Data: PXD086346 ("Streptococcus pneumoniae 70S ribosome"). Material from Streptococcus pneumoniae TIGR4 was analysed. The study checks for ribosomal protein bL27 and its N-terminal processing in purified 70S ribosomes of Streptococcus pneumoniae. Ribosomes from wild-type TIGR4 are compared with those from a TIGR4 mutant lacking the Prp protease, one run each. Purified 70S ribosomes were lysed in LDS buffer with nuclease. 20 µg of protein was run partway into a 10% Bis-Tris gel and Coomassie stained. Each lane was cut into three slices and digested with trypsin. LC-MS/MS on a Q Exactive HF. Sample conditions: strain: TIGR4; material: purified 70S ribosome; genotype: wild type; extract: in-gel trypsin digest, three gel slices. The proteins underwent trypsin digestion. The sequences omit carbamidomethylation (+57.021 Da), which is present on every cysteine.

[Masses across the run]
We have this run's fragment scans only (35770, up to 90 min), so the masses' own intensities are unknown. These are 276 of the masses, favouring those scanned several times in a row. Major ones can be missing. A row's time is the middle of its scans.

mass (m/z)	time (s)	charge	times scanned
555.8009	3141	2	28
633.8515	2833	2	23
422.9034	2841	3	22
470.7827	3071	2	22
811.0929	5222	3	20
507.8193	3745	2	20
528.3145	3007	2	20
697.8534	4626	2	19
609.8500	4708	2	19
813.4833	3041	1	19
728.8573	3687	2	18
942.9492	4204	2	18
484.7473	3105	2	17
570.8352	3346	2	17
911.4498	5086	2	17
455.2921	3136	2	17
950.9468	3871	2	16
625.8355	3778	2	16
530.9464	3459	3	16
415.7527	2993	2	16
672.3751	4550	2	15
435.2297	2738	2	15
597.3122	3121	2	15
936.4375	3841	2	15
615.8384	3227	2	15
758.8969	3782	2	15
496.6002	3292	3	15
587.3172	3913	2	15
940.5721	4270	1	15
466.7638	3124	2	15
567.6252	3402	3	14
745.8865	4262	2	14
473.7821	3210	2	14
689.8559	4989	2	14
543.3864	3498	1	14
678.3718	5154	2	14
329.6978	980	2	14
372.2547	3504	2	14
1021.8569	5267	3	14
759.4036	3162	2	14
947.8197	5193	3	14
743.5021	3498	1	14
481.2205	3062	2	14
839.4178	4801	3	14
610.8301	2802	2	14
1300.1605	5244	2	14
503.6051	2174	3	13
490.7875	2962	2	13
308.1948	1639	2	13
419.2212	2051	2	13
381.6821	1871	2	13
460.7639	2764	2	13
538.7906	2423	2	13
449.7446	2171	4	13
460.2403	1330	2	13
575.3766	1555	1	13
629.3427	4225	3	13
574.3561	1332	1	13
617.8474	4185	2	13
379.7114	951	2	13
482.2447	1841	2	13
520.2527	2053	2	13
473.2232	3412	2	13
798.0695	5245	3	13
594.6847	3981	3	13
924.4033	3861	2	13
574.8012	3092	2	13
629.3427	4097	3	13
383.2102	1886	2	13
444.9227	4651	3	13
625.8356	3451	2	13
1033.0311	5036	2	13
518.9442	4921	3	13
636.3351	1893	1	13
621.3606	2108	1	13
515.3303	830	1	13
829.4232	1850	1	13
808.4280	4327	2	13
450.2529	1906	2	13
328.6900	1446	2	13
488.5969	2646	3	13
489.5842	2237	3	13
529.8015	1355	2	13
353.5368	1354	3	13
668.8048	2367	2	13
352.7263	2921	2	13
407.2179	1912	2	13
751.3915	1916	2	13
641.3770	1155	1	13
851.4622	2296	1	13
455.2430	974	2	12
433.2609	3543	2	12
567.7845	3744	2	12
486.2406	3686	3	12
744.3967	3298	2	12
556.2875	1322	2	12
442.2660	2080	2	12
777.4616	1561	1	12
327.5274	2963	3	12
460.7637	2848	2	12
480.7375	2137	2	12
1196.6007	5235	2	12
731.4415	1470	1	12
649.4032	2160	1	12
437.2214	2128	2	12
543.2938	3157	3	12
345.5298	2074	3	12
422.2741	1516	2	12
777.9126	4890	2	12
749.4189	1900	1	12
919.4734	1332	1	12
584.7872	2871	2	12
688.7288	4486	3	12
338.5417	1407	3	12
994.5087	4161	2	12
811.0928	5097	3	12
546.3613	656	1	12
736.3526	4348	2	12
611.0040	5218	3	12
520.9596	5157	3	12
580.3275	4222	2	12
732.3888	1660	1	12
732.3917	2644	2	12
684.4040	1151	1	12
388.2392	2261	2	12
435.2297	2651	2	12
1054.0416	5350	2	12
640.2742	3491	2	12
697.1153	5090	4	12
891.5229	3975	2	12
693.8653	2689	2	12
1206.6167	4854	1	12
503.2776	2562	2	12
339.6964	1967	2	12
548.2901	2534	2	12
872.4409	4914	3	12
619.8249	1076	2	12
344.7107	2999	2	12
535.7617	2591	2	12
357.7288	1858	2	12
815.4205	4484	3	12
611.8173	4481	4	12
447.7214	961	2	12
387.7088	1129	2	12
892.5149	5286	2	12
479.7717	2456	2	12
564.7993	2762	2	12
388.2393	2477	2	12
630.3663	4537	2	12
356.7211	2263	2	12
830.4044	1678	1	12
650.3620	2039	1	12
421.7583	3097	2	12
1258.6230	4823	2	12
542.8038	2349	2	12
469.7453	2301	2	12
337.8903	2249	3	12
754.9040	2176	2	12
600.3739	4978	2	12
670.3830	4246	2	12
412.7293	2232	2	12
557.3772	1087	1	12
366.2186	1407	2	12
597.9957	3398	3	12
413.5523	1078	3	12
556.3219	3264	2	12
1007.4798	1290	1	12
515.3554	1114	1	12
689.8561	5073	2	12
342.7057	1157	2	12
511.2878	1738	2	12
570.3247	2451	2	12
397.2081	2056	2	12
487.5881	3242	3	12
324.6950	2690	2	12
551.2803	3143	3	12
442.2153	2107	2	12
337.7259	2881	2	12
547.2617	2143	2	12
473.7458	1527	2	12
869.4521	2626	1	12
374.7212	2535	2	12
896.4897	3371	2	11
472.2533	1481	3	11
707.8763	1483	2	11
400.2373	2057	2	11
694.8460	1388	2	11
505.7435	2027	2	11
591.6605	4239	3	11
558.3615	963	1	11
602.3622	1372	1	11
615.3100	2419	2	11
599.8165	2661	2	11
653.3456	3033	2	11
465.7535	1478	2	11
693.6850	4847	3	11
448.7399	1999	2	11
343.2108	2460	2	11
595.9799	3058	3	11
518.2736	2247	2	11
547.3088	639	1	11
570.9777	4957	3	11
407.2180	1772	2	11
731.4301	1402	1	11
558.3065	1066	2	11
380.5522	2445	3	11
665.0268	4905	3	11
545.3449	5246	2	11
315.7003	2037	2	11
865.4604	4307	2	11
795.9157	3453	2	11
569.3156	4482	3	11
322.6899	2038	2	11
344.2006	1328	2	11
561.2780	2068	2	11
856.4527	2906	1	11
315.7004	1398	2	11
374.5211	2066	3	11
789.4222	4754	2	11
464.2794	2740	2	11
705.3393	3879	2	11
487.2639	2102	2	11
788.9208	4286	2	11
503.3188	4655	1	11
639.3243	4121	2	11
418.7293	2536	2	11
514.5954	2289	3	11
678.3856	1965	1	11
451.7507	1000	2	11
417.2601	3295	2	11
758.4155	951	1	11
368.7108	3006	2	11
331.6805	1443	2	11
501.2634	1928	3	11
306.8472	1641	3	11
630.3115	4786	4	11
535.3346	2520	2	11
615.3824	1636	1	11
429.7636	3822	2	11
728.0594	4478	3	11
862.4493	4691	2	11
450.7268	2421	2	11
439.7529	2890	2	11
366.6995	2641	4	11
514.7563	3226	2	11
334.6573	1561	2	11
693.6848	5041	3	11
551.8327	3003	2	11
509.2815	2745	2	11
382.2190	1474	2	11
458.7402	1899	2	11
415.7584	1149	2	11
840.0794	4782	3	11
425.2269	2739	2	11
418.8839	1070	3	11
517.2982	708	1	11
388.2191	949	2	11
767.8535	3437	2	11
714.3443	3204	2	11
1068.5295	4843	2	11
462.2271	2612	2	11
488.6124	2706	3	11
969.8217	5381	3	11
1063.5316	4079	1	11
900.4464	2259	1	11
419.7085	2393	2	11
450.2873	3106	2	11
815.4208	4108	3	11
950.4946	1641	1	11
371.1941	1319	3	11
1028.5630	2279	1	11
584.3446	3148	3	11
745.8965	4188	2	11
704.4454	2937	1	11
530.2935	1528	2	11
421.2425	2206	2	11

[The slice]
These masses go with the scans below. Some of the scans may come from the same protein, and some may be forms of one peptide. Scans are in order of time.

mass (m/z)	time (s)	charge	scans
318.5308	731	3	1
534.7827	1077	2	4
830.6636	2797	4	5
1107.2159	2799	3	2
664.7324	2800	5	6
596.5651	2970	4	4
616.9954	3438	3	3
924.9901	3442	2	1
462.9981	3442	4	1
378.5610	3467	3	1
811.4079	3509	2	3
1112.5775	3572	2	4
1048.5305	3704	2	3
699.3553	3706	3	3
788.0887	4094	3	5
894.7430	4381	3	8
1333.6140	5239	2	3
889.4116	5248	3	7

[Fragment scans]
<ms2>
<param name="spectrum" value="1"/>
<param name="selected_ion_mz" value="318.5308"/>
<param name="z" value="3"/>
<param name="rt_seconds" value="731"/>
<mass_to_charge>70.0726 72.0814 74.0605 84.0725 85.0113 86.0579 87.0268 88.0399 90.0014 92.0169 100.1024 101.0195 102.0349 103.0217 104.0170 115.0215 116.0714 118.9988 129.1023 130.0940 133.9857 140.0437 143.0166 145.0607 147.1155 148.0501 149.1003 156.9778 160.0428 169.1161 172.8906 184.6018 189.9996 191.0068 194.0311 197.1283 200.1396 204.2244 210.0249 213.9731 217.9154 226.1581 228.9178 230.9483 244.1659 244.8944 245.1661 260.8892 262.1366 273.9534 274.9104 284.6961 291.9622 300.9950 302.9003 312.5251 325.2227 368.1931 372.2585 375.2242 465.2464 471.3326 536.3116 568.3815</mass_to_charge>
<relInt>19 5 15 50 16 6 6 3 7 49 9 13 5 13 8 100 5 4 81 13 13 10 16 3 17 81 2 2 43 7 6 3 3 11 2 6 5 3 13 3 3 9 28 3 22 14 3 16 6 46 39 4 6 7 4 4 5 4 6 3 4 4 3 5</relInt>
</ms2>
Assignments: y(1) 147.12, y(1)^2+ 74.06, y(2) 244.17, y(3) 372.26, y(4) 471.33, y(5) 568.38, y(5)^2+ 284.70, y(1)-H2O 129.10, y(2)-H2O 226.16, b(4)-H2O 368.19, b(4)-H2O^2+ 184.60, b(5)-H2O 465.25, p-H2O^3+ 312.53, imm. V 72.08
Proposed peptides:
- EGAKPVKPK 0.90
Protein: a variant or close relative of Endolytic murein transglycosylase (mltG, Q8CYJ8)

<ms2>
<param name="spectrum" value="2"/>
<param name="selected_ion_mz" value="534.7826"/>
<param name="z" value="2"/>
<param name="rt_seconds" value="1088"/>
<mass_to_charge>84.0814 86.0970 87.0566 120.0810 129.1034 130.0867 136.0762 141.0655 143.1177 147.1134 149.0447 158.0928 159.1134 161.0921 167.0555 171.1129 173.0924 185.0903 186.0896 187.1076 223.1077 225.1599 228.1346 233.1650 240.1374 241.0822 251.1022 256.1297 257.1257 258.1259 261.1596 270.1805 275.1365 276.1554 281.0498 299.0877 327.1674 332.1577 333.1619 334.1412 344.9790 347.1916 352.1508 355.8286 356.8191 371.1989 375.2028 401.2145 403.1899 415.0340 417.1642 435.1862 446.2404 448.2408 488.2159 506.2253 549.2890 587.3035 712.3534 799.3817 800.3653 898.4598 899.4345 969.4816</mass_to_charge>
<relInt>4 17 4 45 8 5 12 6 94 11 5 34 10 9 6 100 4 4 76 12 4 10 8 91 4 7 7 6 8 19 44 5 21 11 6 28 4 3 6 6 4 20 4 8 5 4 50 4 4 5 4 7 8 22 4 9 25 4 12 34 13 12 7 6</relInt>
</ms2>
Assignments: y(1) 147.11, y(2) 276.16, y(3) 347.19, y(4) 448.24, y(5) 549.29, y(6) 712.35, y(7) 799.38, y(8) 898.46, y(9) 969.48, b(2) 171.11, b(3) 270.18, y(1)-H2O 129.10, y(1)-NH3 130.09, a(2) 143.12, SYT-H2O internal 334.14, SYT internal 352.15, imm. K-NH3 84.08, imm. Y 136.08
Proposed peptides:
- VAVSYTTAEK 0.99
Protein: Endolytic murein transglycosylase (mltG, Q8CYJ8)

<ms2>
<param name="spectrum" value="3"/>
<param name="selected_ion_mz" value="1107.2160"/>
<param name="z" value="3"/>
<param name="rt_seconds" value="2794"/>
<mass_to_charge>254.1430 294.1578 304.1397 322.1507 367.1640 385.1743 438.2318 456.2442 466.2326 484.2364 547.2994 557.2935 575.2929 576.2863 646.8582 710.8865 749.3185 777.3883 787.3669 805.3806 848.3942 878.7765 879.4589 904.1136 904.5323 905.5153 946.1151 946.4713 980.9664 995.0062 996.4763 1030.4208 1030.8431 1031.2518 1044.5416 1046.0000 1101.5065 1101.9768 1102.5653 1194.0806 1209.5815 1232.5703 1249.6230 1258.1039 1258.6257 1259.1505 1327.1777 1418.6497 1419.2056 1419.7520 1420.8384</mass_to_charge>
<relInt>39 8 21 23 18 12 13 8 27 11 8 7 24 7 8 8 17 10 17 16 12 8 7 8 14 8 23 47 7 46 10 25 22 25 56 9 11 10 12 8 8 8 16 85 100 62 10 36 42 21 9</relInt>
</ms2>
Assignments: y(9) 904.53, y(14)^2+ 710.89, y(19)^2+ 946.47, y(20)^2+ 995.01, y(21)^2+ 1044.54, y(24)^2+ 1209.58, b(4) 385.17, b(5) 484.24, b(8) 805.38, b(12) 1232.57, y(25)-NH3^2+ 1249.62, b(4)-H2O 367.16, b(5)-H2O 466.23, b(8)-H2O 787.37, a(5) 456.24, a(8) 777.39, PSH-H2O internal 304.14, PSH internal 322.15, PGVPS internal 438.23, PGVPSH internal 575.29
Proposed peptides:
- ETPGVPSHPSQDVPSSPAEESGSRPGPGPVRPK 0.90
Protein: Endolytic murein transglycosylase (mltG, Q8CYJ8)

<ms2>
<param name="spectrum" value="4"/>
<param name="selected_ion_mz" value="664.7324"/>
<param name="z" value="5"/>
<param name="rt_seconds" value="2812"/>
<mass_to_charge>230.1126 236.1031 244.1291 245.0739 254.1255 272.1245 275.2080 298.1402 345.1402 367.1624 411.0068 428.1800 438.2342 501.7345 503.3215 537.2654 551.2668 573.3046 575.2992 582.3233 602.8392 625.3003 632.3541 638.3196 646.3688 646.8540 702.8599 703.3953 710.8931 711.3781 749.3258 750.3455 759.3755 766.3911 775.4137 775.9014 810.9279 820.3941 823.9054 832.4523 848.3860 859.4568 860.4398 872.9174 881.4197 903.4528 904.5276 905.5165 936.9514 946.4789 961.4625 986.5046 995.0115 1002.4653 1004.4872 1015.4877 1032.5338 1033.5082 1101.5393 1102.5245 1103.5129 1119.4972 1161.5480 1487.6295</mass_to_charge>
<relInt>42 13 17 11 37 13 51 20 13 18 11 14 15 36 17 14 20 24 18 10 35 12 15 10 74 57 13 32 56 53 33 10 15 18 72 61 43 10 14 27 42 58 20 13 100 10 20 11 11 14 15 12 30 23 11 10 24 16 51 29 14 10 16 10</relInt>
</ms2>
Same neutral mass as scan 3, at another charge and at about the same time. Recurring here: scan 3's y(9), y(14)^2+, y(19)^2+ and y(20)^2+.
Assignments: y(9) 904.53, y(12)^2+ 602.84, y(13)^2+ 646.37, y(14)^2+ 710.89, y(15)^2+ 775.41, y(16)^2+ 810.93, y(17)^2+ 859.46, y(17)^3+ 573.30, y(19)^2+ 946.48, y(20)^2+ 995.01, y(15)-H2O^2+ 766.39, y(20)-NH3^2+ 986.50, b(4)-H2O 367.16, PSS internal 272.12, PAE internal 298.14, PSQD internal 428.18, PGVPS internal 438.23
Proposed peptides:
- ETPGVPSHPSQDVPSSPAEESGSRPGPGPVRPK 0.90
Protein: Endolytic murein transglycosylase (mltG, Q8CYJ8)

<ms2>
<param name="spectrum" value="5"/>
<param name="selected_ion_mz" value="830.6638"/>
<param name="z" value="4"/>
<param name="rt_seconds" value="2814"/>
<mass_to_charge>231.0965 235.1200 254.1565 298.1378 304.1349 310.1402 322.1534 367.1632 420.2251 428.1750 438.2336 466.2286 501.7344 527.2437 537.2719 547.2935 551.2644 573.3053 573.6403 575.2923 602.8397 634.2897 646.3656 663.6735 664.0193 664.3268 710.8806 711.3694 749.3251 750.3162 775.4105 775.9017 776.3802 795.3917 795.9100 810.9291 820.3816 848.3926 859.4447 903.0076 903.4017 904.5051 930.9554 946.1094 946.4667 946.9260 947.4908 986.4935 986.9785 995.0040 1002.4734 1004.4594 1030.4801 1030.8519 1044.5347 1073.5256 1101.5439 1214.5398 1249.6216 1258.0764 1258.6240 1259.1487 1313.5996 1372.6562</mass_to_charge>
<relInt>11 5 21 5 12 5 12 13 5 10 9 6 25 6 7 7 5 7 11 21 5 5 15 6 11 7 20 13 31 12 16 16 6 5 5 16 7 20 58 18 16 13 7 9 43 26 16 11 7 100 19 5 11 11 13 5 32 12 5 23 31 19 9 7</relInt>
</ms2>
Same neutral mass as scan 3, in a different charge state and at about the same time. Shared peaks include scan 3's y(14)^2+, y(19)^2+, y(20)^2+ and y(21)^2+.
Assignments: y(12)^2+ 602.84, y(13)^2+ 646.37, y(14)^2+ 710.88, y(15)^2+ 775.41, y(16)^2+ 810.93, y(17)^2+ 859.44, y(17)^3+ 573.31, y(19)^2+ 946.47, y(20)^2+ 995.00, y(20)^3+ 663.67, y(21)^2+ 1044.53, b(2) 231.10, y(20)-NH3^2+ 986.49, y(25)-NH3^2+ 1249.62, b(3)-H2O 310.14, b(4)-H2O 367.16, b(5)-H2O 466.23, b(12)-H2O 1214.54, b(13)-H2O 1313.60, PAE internal 298.14, PSQD internal 428.18, PGVPS internal 438.23, PSQDV internal 527.24, PGVPSH internal 575.29, PSHPSQ internal 634.29, y(17)^3+ isotope 573.64
Proposed peptides:
- ETPGVPSHPSQDVPSSPAEESGSRPGPGPVRPK 0.90
Protein: Endolytic murein transglycosylase (mltG, Q8CYJ8)

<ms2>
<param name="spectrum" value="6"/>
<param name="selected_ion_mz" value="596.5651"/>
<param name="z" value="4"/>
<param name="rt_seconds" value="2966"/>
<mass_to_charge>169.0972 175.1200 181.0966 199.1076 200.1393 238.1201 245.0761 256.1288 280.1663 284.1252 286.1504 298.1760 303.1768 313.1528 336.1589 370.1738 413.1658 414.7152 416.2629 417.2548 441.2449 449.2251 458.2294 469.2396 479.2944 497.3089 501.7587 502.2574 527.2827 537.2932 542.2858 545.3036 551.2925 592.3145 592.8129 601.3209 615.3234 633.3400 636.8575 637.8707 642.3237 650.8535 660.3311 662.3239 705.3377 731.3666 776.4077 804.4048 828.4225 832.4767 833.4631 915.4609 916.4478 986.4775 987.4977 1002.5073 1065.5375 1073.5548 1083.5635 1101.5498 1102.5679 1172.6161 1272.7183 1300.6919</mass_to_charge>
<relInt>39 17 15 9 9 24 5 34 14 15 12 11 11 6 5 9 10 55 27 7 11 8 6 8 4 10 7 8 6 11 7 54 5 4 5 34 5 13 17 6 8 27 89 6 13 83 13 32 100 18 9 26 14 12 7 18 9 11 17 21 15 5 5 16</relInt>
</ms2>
Assignments: y(1) 175.12, y(2) 303.18, y(3) 416.26, y(4) 545.30, y(5) 660.33, y(6) 731.37, y(7) 828.42, y(7)^2+ 414.72, y(8) 915.46, y(8)^2+ 458.23, y(9) 986.48, y(10) 1083.56, y(10)^2+ 542.29, b(2) 200.14, b(5) 497.31, b(8) 832.48, b(12)^2+ 601.32, b(13) 1300.69, b(13)^2+ 650.85, y(2)-NH3 286.15, y(5)-H2O 642.32, y(8)-H2O^2+ 449.23, y(10)-H2O 1065.54, b(3)-NH3 280.17, b(5)-H2O 479.29, b(12)-NH3^2+ 592.81, p-NH3^4+ 592.31, AP internal 169.10, PT-H2O internal 181.10, PT internal 199.11, PAS-H2O internal 238.12, DE internal 245.08, PAS internal 256.13, PAD internal 284.13, PTV internal 298.18, PSQ internal 313.15, PSQG internal 370.17, PADE internal 413.17, PSQGV internal 469.24, PTVPTH internal 633.34
Proposed peptides:
- KAPTVPTHPSQGVPASPADEIQR 0.99
Protein: Endolytic murein transglycosylase (mltG, Q8CYJ8)

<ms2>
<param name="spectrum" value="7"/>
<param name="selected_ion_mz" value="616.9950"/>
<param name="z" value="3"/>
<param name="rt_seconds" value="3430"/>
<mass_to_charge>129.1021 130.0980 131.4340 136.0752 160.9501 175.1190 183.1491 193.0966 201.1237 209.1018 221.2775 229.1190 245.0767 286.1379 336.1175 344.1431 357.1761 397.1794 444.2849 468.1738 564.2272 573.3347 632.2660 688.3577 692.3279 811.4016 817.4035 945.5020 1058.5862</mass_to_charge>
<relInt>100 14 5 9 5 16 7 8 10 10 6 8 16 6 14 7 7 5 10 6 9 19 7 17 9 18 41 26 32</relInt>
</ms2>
Assignments: y(1) 175.12, y(4) 444.28, y(5) 573.33, y(6) 688.36, y(7) 817.40, y(8) 945.50, y(9) 1058.59, y(14)^2+ 811.40, b(6) 692.33, EV-CO internal 201.12, EV internal 229.12, DE internal 245.08, GYD internal 336.12, DEV internal 344.14, imm. Y 136.08
Proposed peptides:
- VKGYDEVLKEDEAVVR 0.98
Protein: Endolytic murein transglycosylase (mltG, Q8CYJ8)

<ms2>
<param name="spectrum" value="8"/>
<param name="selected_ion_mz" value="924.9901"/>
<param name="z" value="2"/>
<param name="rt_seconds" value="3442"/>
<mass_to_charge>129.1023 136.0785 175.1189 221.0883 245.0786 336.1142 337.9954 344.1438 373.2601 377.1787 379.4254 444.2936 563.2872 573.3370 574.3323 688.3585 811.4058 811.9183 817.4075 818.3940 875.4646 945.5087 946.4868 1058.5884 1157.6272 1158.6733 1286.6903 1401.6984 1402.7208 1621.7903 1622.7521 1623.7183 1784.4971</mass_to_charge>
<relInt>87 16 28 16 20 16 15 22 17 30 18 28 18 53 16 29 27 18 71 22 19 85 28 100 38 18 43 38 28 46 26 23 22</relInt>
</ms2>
The same neutral mass as scan 7, at another charge and at about the same time. Shared peaks include that scan's y(1), y(4), y(5), y(6), y(7), y(8), y(9) and y(14)^2+.
Assignments: y(1) 175.12, y(3) 373.26, y(4) 444.29, y(5) 573.34, y(6) 688.36, y(7) 817.41, y(8) 945.51, y(9) 1058.59, y(11) 1286.69, y(12) 1401.70, y(14) 1621.79, y(14)^2+ 811.41, y(15)^2+ 875.46, b(5) 563.29, DE internal 245.08, DEV internal 344.14, imm. Y 136.08
Proposed peptides:
- VKGYDEVLKEDEAVVR 0.99
Protein: Endolytic murein transglycosylase (mltG, Q8CYJ8)

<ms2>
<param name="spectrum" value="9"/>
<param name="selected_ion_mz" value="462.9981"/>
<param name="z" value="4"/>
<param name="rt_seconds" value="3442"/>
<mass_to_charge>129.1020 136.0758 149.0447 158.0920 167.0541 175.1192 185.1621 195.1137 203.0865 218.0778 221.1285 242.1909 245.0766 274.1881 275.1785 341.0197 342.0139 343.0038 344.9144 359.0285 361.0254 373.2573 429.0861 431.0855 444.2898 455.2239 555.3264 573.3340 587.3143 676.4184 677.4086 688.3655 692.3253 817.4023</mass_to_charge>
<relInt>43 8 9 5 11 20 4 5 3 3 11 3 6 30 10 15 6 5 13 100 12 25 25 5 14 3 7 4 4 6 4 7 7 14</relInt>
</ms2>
The same neutral mass as scan 7, in a different charge state and at about the same time. Shared peaks include scan 7's b(6), y(1), y(4), y(5), y(6) and y(7).
Assignments: y(1) 175.12, y(2) 274.19, y(3) 373.26, y(4) 444.29, y(5) 573.33, y(6) 688.37, y(7) 817.40, b(6) 692.33, y(1)-NH3 158.09, y(5)-H2O 555.33, imm. Y 136.08
Proposed peptides:
- VKGYDEVLKEDEAVVR 0.99
Protein: Endolytic murein transglycosylase (mltG, Q8CYJ8)

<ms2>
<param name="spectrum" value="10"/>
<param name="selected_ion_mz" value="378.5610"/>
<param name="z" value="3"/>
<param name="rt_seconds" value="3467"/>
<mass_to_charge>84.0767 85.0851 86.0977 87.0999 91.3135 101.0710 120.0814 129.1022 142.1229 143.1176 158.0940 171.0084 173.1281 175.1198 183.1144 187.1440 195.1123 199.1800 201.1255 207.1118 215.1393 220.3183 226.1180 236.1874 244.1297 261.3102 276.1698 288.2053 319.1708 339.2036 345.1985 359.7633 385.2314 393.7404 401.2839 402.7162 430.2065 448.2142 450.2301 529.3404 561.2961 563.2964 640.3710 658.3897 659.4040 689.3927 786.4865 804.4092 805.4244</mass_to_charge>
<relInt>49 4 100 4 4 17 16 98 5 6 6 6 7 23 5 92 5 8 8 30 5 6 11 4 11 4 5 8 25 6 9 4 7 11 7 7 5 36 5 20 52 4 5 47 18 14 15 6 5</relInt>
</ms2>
Assignments: y(1) 175.12, y(2) 288.21, y(3) 401.28, y(4) 529.34, y(5) 658.39, y(6) 786.49, y(6)^2+ 393.74, b(2) 201.13, y(1)-NH3 158.09, y(5)-H2O 640.37, y(6)-NH3^2+ 385.23, b(2)-H2O 183.11, a(2) 173.13, imm. L/I 86.10, imm. Q 101.07, imm. F 120.08, imm. L/I isotope 87.10
Proposed peptides:
- LSFKEQILR 0.99
Protein: Endolytic murein transglycosylase (mltG, Q8CYJ8)

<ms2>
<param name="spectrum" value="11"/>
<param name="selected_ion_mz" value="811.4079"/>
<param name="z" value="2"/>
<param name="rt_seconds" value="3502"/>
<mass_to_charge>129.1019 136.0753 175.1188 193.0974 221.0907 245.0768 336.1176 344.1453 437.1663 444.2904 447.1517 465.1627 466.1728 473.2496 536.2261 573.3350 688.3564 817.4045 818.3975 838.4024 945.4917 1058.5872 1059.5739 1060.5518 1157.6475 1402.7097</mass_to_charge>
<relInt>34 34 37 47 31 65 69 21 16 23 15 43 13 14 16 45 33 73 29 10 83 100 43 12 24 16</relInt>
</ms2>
Compared with scan 7, this peptide measures about 227.16 Da lighter. The peaks in common include scan 7's y(1), y(4), y(5), y(6), y(7), y(8) and y(9). Moved by the same mass: scan 7's b(6) to 465.16 (b(4) here).
Assignments: y(1) 175.12, y(4) 444.29, y(5) 573.34, y(6) 688.36, y(7) 817.40, y(8) 945.49, y(8)^2+ 473.25, y(9) 1058.59, y(10) 1157.65, b(2) 221.09, b(3) 336.12, b(4) 465.16, b(4)-H2O 447.15, a(2) 193.10, a(4) 437.17, DE internal 245.08, DEV internal 344.15, imm. Y 136.08
Proposed peptides:
- GYDEVLKEDEAVVR 0.99
Protein: Endolytic murein transglycosylase (mltG, Q8CYJ8)

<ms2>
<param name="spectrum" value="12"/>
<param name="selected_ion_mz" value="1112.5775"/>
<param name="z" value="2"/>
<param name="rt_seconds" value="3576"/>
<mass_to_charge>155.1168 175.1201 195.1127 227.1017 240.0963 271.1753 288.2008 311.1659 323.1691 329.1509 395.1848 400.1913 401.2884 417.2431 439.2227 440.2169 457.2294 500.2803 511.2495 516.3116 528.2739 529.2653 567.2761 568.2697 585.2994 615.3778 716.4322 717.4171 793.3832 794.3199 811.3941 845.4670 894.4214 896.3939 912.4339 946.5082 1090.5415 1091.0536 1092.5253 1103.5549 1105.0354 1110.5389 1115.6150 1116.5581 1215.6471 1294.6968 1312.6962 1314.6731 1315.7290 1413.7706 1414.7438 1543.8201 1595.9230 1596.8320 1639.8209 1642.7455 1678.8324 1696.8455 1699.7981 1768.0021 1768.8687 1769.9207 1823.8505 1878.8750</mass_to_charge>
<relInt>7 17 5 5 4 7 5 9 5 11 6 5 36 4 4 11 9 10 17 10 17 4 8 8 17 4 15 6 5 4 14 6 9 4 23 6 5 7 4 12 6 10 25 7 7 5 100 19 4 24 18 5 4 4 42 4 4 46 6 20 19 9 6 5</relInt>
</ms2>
Assignments: y(1) 175.12, y(2) 288.20, y(3) 401.29, y(4) 516.31, y(5) 615.38, y(6) 716.43, y(7) 845.47, y(8) 946.51, y(11) 1215.65, y(12) 1312.70, y(13) 1413.77, y(15) 1639.82, y(16) 1696.85, b(4) 457.23, b(5) 528.27, b(6) 585.30, b(8) 811.39, b(9) 912.43, b(11) 1110.54, b(18) 1823.85, y(2)-NH3 271.18, y(12)-H2O 1294.70, y(16)-H2O 1678.83, b(3)-H2O 311.17, b(4)-H2O 439.22, b(4)-NH3 440.22, b(5)-NH3 511.25, b(6)-H2O 567.28, b(6)-NH3 568.27, b(8)-H2O 793.38, b(9)-H2O 894.42, b(11)-H2O 1092.53, a(5) 500.28, p-H2O^2+ 1103.55, PE internal 227.10
Proposed peptides:
- KAEQAGPETPTPATETVDIIR 0.99
Protein: Endolytic murein transglycosylase (mltG, Q8CYJ8)

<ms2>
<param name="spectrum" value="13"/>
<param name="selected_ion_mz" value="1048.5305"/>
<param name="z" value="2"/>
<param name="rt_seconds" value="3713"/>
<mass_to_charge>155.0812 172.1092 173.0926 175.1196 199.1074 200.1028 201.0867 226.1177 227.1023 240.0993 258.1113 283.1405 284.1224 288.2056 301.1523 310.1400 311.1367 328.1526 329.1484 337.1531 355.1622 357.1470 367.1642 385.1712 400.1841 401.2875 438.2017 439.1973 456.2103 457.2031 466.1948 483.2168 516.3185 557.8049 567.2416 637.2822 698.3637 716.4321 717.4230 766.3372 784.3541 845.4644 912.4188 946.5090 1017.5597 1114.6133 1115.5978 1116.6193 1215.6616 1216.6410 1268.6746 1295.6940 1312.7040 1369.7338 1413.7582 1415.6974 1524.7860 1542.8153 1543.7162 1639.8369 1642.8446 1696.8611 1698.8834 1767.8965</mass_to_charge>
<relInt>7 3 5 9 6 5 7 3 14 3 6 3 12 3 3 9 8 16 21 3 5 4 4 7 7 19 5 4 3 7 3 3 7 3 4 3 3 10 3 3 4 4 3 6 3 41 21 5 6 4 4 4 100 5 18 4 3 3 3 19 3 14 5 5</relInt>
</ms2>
Compared with scan 12, this peptide measures about 128.09 Da lighter. Recurring here: that scan's y(6), y(7), y(8), y(11), y(12), y(13), y(15) and y(16). Shifted by that mass: that scan's b(5) to 400.18 (b(4) here), b(6) to 457.20 (b(5) here), b(9) to 784.35 (b(8) here).
Assignments: y(1) 175.12, y(2) 288.21, y(3) 401.29, y(4) 516.32, y(6) 716.43, y(7) 845.46, y(8) 946.51, y(9) 1017.56, y(10) 1114.61, y(10)^2+ 557.80, y(11) 1215.66, y(12) 1312.70, y(13) 1413.76, y(14) 1542.82, y(15) 1639.84, y(16) 1696.86, y(17) 1767.90, b(2) 201.09, b(3) 329.15, b(4) 400.18, b(5) 457.20, b(8) 784.35, y(12)-NH3 1295.69, y(13)-H2O^2+ 698.36, y(14)-H2O 1524.79, b(3)-H2O 311.14, b(5)-H2O 439.20, b(8)-H2O 766.34, a(2) 173.09, a(3) 301.15, GP internal 155.08, QA-CO internal 172.11, TP internal 199.11, QA internal 200.10, AGP internal 226.12, PE internal 227.10, EQ-H2O internal 240.10, EQ internal 258.11, GPE internal 284.12, PET-H2O internal 310.14, PET internal 328.15, AGPE internal 355.16, GPET internal 385.17
Proposed peptides:
- AEQAGPETPTPATETVDIIR 0.99
Protein: Endolytic murein transglycosylase (mltG, Q8CYJ8)

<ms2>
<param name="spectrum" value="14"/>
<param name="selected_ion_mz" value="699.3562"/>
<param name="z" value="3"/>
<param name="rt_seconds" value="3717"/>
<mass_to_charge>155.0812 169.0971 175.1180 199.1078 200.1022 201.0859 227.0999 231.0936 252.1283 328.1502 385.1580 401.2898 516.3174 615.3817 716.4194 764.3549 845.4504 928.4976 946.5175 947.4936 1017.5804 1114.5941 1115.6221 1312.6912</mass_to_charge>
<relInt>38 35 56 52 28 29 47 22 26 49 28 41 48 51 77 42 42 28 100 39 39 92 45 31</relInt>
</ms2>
The same neutral mass as scan 13, at another charge and at about the same time. Shared peaks include scan 13's b(2), y(1), y(3), y(4), y(6), y(8), y(10) and y(12).
Assignments: y(1) 175.12, y(3) 401.29, y(4) 516.32, y(5) 615.38, y(6) 716.42, y(8) 946.52, y(10) 1114.59, y(12) 1312.69, b(2) 201.09, y(8)-H2O 928.50, GP internal 155.08, PA internal 169.10, TP internal 199.11, QA internal 200.10, PE internal 227.10, PET internal 328.15
Proposed peptides:
- AEQAGPETPTPATETVDIIR 0.90
Protein: Endolytic murein transglycosylase (mltG, Q8CYJ8)

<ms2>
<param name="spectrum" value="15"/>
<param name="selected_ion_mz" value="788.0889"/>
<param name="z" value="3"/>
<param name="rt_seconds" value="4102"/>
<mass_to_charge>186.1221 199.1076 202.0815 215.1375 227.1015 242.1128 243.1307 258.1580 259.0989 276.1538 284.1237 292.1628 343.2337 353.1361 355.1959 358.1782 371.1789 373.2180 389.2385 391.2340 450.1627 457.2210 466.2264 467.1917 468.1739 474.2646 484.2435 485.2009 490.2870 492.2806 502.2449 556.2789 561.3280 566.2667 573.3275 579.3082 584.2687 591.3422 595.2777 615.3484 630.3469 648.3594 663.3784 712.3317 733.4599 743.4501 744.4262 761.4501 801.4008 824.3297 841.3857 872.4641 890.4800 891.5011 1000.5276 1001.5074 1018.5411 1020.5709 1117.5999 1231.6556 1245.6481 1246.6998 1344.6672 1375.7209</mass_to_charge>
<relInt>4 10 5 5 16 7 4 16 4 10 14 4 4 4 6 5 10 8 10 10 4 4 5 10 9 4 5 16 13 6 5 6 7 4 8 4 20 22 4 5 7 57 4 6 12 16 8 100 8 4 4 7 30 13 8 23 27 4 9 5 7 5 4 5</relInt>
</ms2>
Assignments: y(2) 276.15, y(3) 389.24, y(4) 490.29, y(8) 890.48, y(9) 1018.54, y(10) 1117.60, y(11) 1231.66, y(13) 1375.72, b(2) 292.16, b(3) 391.23, b(4) 492.28, b(5) 591.34, b(6) 648.36, b(7) 761.45, b(12) 1245.65, b(15)^2+ 801.40, y(5)-H2O 573.33, y(6)-H2O 630.35, y(8)-H2O 872.46, y(9)-H2O 1000.53, y(9)-NH3 1001.51, b(3)-H2O 373.22, b(4)-H2O 474.26, b(7)-H2O 743.45, b(7)-NH3 744.43, a(7) 733.46, PE-CO internal 199.11, SN internal 202.08, TL internal 215.14, PE internal 227.10, PEG internal 284.12, PEGSN internal 485.20, PEGSNV internal 584.27
Proposed peptides:
- KYVTVGIPEGSNVQEIGTTLEK 0.99
Protein: Endolytic murein transglycosylase (mltG, Q8CYJ8)

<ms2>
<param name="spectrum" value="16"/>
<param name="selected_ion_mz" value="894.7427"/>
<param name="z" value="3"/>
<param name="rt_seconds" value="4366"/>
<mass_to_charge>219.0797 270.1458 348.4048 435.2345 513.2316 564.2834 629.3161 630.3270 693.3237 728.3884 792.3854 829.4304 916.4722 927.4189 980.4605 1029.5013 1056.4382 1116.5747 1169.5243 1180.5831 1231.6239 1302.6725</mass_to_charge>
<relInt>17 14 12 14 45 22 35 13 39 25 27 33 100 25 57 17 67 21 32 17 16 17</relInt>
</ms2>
Assignments: y(3) 435.23, y(4) 564.28, y(5) 693.32, y(6) 792.39, y(8) 980.46, y(10) 1180.58, b(3) 270.15, b(5) 513.23, b(9) 927.42, b(10) 1056.44, b(11) 1169.52, y(6)-CH4SO 728.39, y(8)-CH4SO 916.47, M[+15.9949]A internal 219.08
Proposed peptides:
- TPANEPSTEELM[+15.9949]ADSLSTVEEIM[+15.9949]R 0.90
Protein: a variant or close relative of Endolytic murein transglycosylase (mltG, Q8CYJ8)

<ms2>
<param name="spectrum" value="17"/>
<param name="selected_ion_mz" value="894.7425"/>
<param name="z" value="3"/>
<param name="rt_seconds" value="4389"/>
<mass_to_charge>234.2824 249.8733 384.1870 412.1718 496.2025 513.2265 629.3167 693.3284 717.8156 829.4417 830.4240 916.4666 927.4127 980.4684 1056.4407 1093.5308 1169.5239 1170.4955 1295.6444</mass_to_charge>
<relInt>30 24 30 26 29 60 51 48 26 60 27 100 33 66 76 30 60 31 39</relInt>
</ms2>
Same precursor as scan 16 and at about the same time. The peaks in common include scan 16's b(5), b(9), b(10), b(11), y(5) and y(8).
Assignments: y(5) 693.33, y(8) 980.47, b(4) 384.19, b(5) 513.23, b(9) 927.41, b(10) 1056.44, b(11) 1169.52, y(7)-CH4SO 829.44, y(8)-CH4SO 916.47, b(5)-NH3 496.20
Proposed peptides:
- TPANEPSTEELM[+15.9949]ADSLSTVEEIM[+15.9949]R 0.90
Protein: a variant or close relative of Endolytic murein transglycosylase (mltG, Q8CYJ8)

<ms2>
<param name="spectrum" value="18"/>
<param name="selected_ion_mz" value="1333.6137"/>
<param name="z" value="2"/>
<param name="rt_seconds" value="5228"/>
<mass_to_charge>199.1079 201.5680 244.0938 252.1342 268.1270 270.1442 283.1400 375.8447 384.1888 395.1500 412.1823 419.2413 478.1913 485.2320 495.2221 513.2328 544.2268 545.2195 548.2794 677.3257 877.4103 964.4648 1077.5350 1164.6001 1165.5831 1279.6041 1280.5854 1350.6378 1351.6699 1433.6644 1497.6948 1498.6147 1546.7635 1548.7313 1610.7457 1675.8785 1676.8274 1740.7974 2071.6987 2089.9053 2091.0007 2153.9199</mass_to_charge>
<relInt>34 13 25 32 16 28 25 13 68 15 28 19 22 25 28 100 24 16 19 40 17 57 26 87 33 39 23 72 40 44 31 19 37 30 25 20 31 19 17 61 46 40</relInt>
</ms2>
Compared with scan 17, the neutral mass is about 15.99 Da lighter. Recurring here: scan 17's b(4) and b(5). Moved by the same mass: scan 17's y(5) to 677.33, y(8) to 964.46.
Assignments: y(3) 419.24, y(4) 548.28, y(5) 677.33, y(8) 964.46, y(10) 1164.60, y(11) 1279.60, y(12) 1350.64, y(13) 1497.69, y(14) 1610.75, b(2) 199.11, b(3) 270.14, b(4) 384.19, b(5) 513.23, y(14)-CH4SO 1546.76, b(3)-H2O 252.13, b(5)-H2O 495.22, a(5) 485.23, NE internal 244.09, PAN internal 283.14, PANE internal 412.18
Proposed peptides:
- TPANEPSTEELM[+15.9949]ADSLSTVEEIMR 0.99
Protein: a variant or close relative of Endolytic murein transglycosylase (mltG, Q8CYJ8)

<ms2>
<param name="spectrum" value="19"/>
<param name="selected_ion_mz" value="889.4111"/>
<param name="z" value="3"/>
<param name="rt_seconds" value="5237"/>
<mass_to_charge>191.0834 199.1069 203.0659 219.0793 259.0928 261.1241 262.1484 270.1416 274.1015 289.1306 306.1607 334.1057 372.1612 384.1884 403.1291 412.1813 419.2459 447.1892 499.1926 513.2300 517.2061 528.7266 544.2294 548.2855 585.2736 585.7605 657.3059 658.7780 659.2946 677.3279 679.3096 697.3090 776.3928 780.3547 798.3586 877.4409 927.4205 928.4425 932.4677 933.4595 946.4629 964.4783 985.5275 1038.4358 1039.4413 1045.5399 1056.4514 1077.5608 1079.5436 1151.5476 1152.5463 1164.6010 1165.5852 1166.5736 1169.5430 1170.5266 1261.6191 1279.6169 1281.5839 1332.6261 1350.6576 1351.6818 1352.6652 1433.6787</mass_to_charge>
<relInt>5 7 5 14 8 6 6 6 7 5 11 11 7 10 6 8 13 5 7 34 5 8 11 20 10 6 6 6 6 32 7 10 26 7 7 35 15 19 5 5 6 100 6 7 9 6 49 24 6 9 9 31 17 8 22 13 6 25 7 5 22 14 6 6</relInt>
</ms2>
Same neutral mass as scan 18, at another charge and at about the same time. Recurring here: that scan's b(5), y(3), y(4), y(5), y(8), y(10), y(11) and y(12).
Assignments: y(2) 306.16, y(3) 419.25, y(4) 548.29, y(5) 677.33, y(6) 776.39, y(7) 877.44, y(8) 964.48, y(9) 1077.56, y(10) 1164.60, y(11) 1279.62, y(12) 1350.66, b(2) 199.11, b(3) 270.14, b(4) 384.19, b(5) 513.23, b(7) 697.31, b(8) 798.36, b(9) 927.42, b(10) 1056.45, b(11) 1169.54, y(2)-NH3 289.13, y(8)-H2O 946.46, y(11)-H2O 1261.62, y(12)-H2O 1332.63, b(7)-H2O 679.31, b(8)-H2O 780.35, b(10)-H2O 1038.44, b(10)-NH3 1039.44, M[+15.9949]A-CO internal 191.08, DS internal 203.07, M[+15.9949]A internal 219.08, EE internal 259.09, LM[+15.9949] internal 261.12, ADS internal 274.10, M[+15.9949]AD internal 334.11, PANE internal 412.18, LM[+15.9949]AD internal 447.19, PSTEEL internal 657.31
Proposed peptides:
- TPANEPSTEELM[+15.9949]ADSLSTVEEIMR 0.98
Protein: a variant or close relative of Endolytic murein transglycosylase (mltG, Q8CYJ8)

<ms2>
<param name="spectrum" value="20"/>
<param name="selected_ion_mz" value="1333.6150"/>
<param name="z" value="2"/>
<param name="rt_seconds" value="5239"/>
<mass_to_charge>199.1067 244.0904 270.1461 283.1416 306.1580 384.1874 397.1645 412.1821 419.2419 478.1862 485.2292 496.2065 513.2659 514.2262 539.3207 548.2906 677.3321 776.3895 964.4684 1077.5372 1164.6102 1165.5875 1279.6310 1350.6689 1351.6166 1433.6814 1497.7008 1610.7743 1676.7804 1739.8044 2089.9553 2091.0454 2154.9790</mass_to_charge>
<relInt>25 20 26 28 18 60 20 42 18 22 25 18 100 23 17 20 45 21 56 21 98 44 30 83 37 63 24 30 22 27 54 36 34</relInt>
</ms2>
The same precursor as scan 18 and at about the same time. Shared peaks include that scan's y(3), y(4), y(5), y(8), y(10), y(11), y(13) and y(14).
Assignments: y(2) 306.16, y(3) 419.24, y(4) 548.29, y(5) 677.33, y(6) 776.39, y(8) 964.47, y(10) 1164.61, y(11) 1279.63, y(12) 1350.67, y(13) 1497.70, y(14) 1610.77, y(15) 1739.80, b(2) 199.11, b(3) 270.15, b(4) 384.19, b(5)-NH3 496.21, NE internal 244.09, PAN internal 283.14, PANE internal 412.18
Proposed peptides:
- TPANEPSTEELM[+15.9949]ADSLSTVEEIMR 0.99
Protein: a variant or close relative of Endolytic murein transglycosylase (mltG, Q8CYJ8)

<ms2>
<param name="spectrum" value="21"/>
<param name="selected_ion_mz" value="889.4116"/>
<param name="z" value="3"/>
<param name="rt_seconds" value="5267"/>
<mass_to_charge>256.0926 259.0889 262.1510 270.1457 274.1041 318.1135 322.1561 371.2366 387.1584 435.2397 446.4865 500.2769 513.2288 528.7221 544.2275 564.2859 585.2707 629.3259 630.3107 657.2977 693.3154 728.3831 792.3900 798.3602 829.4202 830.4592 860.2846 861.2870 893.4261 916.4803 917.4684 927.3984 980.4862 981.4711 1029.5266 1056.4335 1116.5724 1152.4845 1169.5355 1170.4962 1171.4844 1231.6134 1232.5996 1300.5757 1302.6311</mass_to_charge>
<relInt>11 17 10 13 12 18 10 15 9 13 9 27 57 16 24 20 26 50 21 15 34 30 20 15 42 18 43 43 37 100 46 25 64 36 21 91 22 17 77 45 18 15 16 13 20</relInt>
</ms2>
The same precursor as scan 19 and at about the same time. A modification may sit on another residue here, which would move the fragments between the two sites. The peaks in common include scan 19's b(3), b(5), b(8), b(10) and b(11).
Assignments: y(2) 322.16, y(3) 435.24, y(4) 564.29, y(5) 693.32, y(6) 792.39, y(7) 893.43, y(8) 980.49, b(3) 270.15, b(5) 513.23, b(8) 798.36, b(9) 927.40, b(10) 1056.43, b(11) 1169.54, b(12) 1300.58, y(5)-CH4SO 629.33, y(11)-CH4SO 1231.61, b(11)-NH3 1152.48, ADS-H2O internal 256.09, ADS internal 274.10, MAD internal 318.11, PSTEE internal 544.23
Proposed peptides:
- TPANEPSTEELMADSLSTVEEIM[+15.9949]R 0.98
Protein: a variant or close relative of Endolytic murein transglycosylase (mltG, Q8CYJ8)

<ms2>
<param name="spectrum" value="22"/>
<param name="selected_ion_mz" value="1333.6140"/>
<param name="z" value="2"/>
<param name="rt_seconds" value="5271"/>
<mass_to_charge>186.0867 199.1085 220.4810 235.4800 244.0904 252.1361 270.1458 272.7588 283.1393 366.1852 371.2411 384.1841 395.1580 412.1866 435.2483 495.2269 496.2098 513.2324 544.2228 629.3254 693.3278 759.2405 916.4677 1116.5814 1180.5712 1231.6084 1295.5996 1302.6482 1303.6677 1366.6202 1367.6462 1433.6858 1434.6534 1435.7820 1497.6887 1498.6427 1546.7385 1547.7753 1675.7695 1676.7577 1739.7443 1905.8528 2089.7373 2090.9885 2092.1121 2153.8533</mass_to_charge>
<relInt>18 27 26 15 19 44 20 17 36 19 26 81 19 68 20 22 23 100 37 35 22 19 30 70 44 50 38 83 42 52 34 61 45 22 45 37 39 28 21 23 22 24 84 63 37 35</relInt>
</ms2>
Same neutral mass as scan 21, at another charge and at about the same time. Recurring here: that scan's b(3), b(5) and y(5).
Assignments: y(5) 693.33, y(10) 1180.57, y(11) 1295.60, y(13) 1497.69, b(2) 199.11, b(3) 270.15, b(4) 384.18, b(5) 513.23, y(3)-CH4SO 371.24, y(5)-CH4SO 629.33, y(8)-CH4SO 916.47, y(12)-CH4SO 1302.65, y(13)-CH4SO 1433.69, b(3)-H2O 252.14, b(5)-H2O 495.23, b(5)-NH3 496.21, PAN internal 283.14, PSTEE internal 544.22
Proposed peptides:
- TPANEPSTEELMADSLSTVEEIM[+15.9949]R 0.80
- TPANEPSAEELMTDSLSTVEEIM[+15.9949]R 0.10
Protein: a variant or close relative of Endolytic murein transglycosylase (mltG, Q8CYJ8), if the peptide is right

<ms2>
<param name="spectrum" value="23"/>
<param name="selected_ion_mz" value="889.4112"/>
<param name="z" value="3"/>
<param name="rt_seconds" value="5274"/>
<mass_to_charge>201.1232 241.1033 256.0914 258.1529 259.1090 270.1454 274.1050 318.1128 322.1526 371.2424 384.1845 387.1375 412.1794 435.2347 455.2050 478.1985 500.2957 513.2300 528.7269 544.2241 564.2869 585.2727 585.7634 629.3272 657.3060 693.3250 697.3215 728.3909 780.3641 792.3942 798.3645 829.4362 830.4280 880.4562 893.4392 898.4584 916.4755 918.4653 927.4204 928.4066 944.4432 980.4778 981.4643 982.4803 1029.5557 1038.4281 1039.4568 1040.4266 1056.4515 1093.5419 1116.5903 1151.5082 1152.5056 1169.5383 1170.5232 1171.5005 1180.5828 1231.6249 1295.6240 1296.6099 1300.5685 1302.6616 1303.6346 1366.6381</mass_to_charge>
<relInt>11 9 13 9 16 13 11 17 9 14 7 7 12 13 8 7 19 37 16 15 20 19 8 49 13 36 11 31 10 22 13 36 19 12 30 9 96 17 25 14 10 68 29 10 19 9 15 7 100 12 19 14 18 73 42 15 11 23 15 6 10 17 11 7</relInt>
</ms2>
Same precursor as scan 19. A modification may sit on another residue here, which would move the fragments between the two sites. The peaks in common include scan 19's b(3), b(4), b(5), b(7), b(8), b(9), b(10) and b(11).
Assignments: y(2) 322.15, y(3) 435.23, y(4) 564.29, y(5) 693.33, y(6) 792.39, y(7) 893.44, y(8) 980.48, y(9) 1093.54, y(10) 1180.58, y(11) 1295.62, y(12) 1366.64, b(3) 270.15, b(4) 384.18, b(5) 513.23, b(7) 697.32, b(8) 798.36, b(9) 927.42, b(10) 1056.45, b(11) 1169.54, b(12) 1300.57, y(3)-CH4SO 371.24, y(5)-CH4SO 629.33, y(6)-CH4SO 728.39, y(8)-CH4SO 916.48, y(9)-CH4SO 1029.56, y(10)-CH4SO 1116.59, y(11)-CH4SO 1231.62, y(12)-CH4SO 1302.66, b(8)-H2O 780.36, b(10)-H2O 1038.43, b(11)-H2O 1151.51, b(11)-NH3 1152.51, SL internal 201.12, ADS-H2O internal 256.09, ADS internal 274.11, MAD internal 318.11, PSTEE internal 544.22, PSTEEL internal 657.31
Proposed peptides:
- TPANEPSTEELMADSLSTVEEIM[+15.9949]R 0.98
Protein: a variant or close relative of Endolytic murein transglycosylase (mltG, Q8CYJ8)

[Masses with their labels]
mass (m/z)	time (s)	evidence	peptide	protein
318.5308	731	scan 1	EGAKPVKPK	a variant or close relative of mltG
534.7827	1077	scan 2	VAVSYTTAEK	mltG
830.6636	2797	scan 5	ETPGVPSHPSQDVPSSPAEESGSRPGPGPVRPK	mltG
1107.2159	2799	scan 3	ETPGVPSHPSQDVPSSPAEESGSRPGPGPVRPK	mltG
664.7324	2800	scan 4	ETPGVPSHPSQDVPSSPAEESGSRPGPGPVRPK	mltG
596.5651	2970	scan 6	KAPTVPTHPSQGVPASPADEIQR	mltG
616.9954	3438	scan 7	VKGYDEVLKEDEAVVR	mltG
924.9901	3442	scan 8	VKGYDEVLKEDEAVVR	mltG
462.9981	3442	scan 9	VKGYDEVLKEDEAVVR	mltG
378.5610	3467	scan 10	LSFKEQILR	mltG
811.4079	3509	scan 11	GYDEVLKEDEAVVR	mltG
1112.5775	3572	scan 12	KAEQAGPETPTPATETVDIIR	mltG
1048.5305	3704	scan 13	AEQAGPETPTPATETVDIIR	mltG
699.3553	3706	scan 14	AEQAGPETPTPATETVDIIR	mltG
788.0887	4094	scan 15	KYVTVGIPEGSNVQEIGTTLEK	mltG
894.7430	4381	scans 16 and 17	TPANEPSTEELM[+15.9949]ADSLSTVEEIM[+15.9949]R	a variant or close relative of mltG
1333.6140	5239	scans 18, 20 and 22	TPANEPSTEELM[+15.9949]ADSLSTVEEIMR	a variant or close relative of mltG
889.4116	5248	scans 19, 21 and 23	TPANEPSTEELMADSLSTVEEIM[+15.9949]R	a variant or close relative of mltG

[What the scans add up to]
- Scans 1, 2, 3, 4, 5, 6, 7, 8, 9, 10, 11, 12, 13, 14, 15, 16, 17, 18, 19, 20, 21 and 23: 11 peptides of Endolytic murein transglycosylase (mltG, Q8CYJ8) or of its close relatives. Scan 22 may belong here too.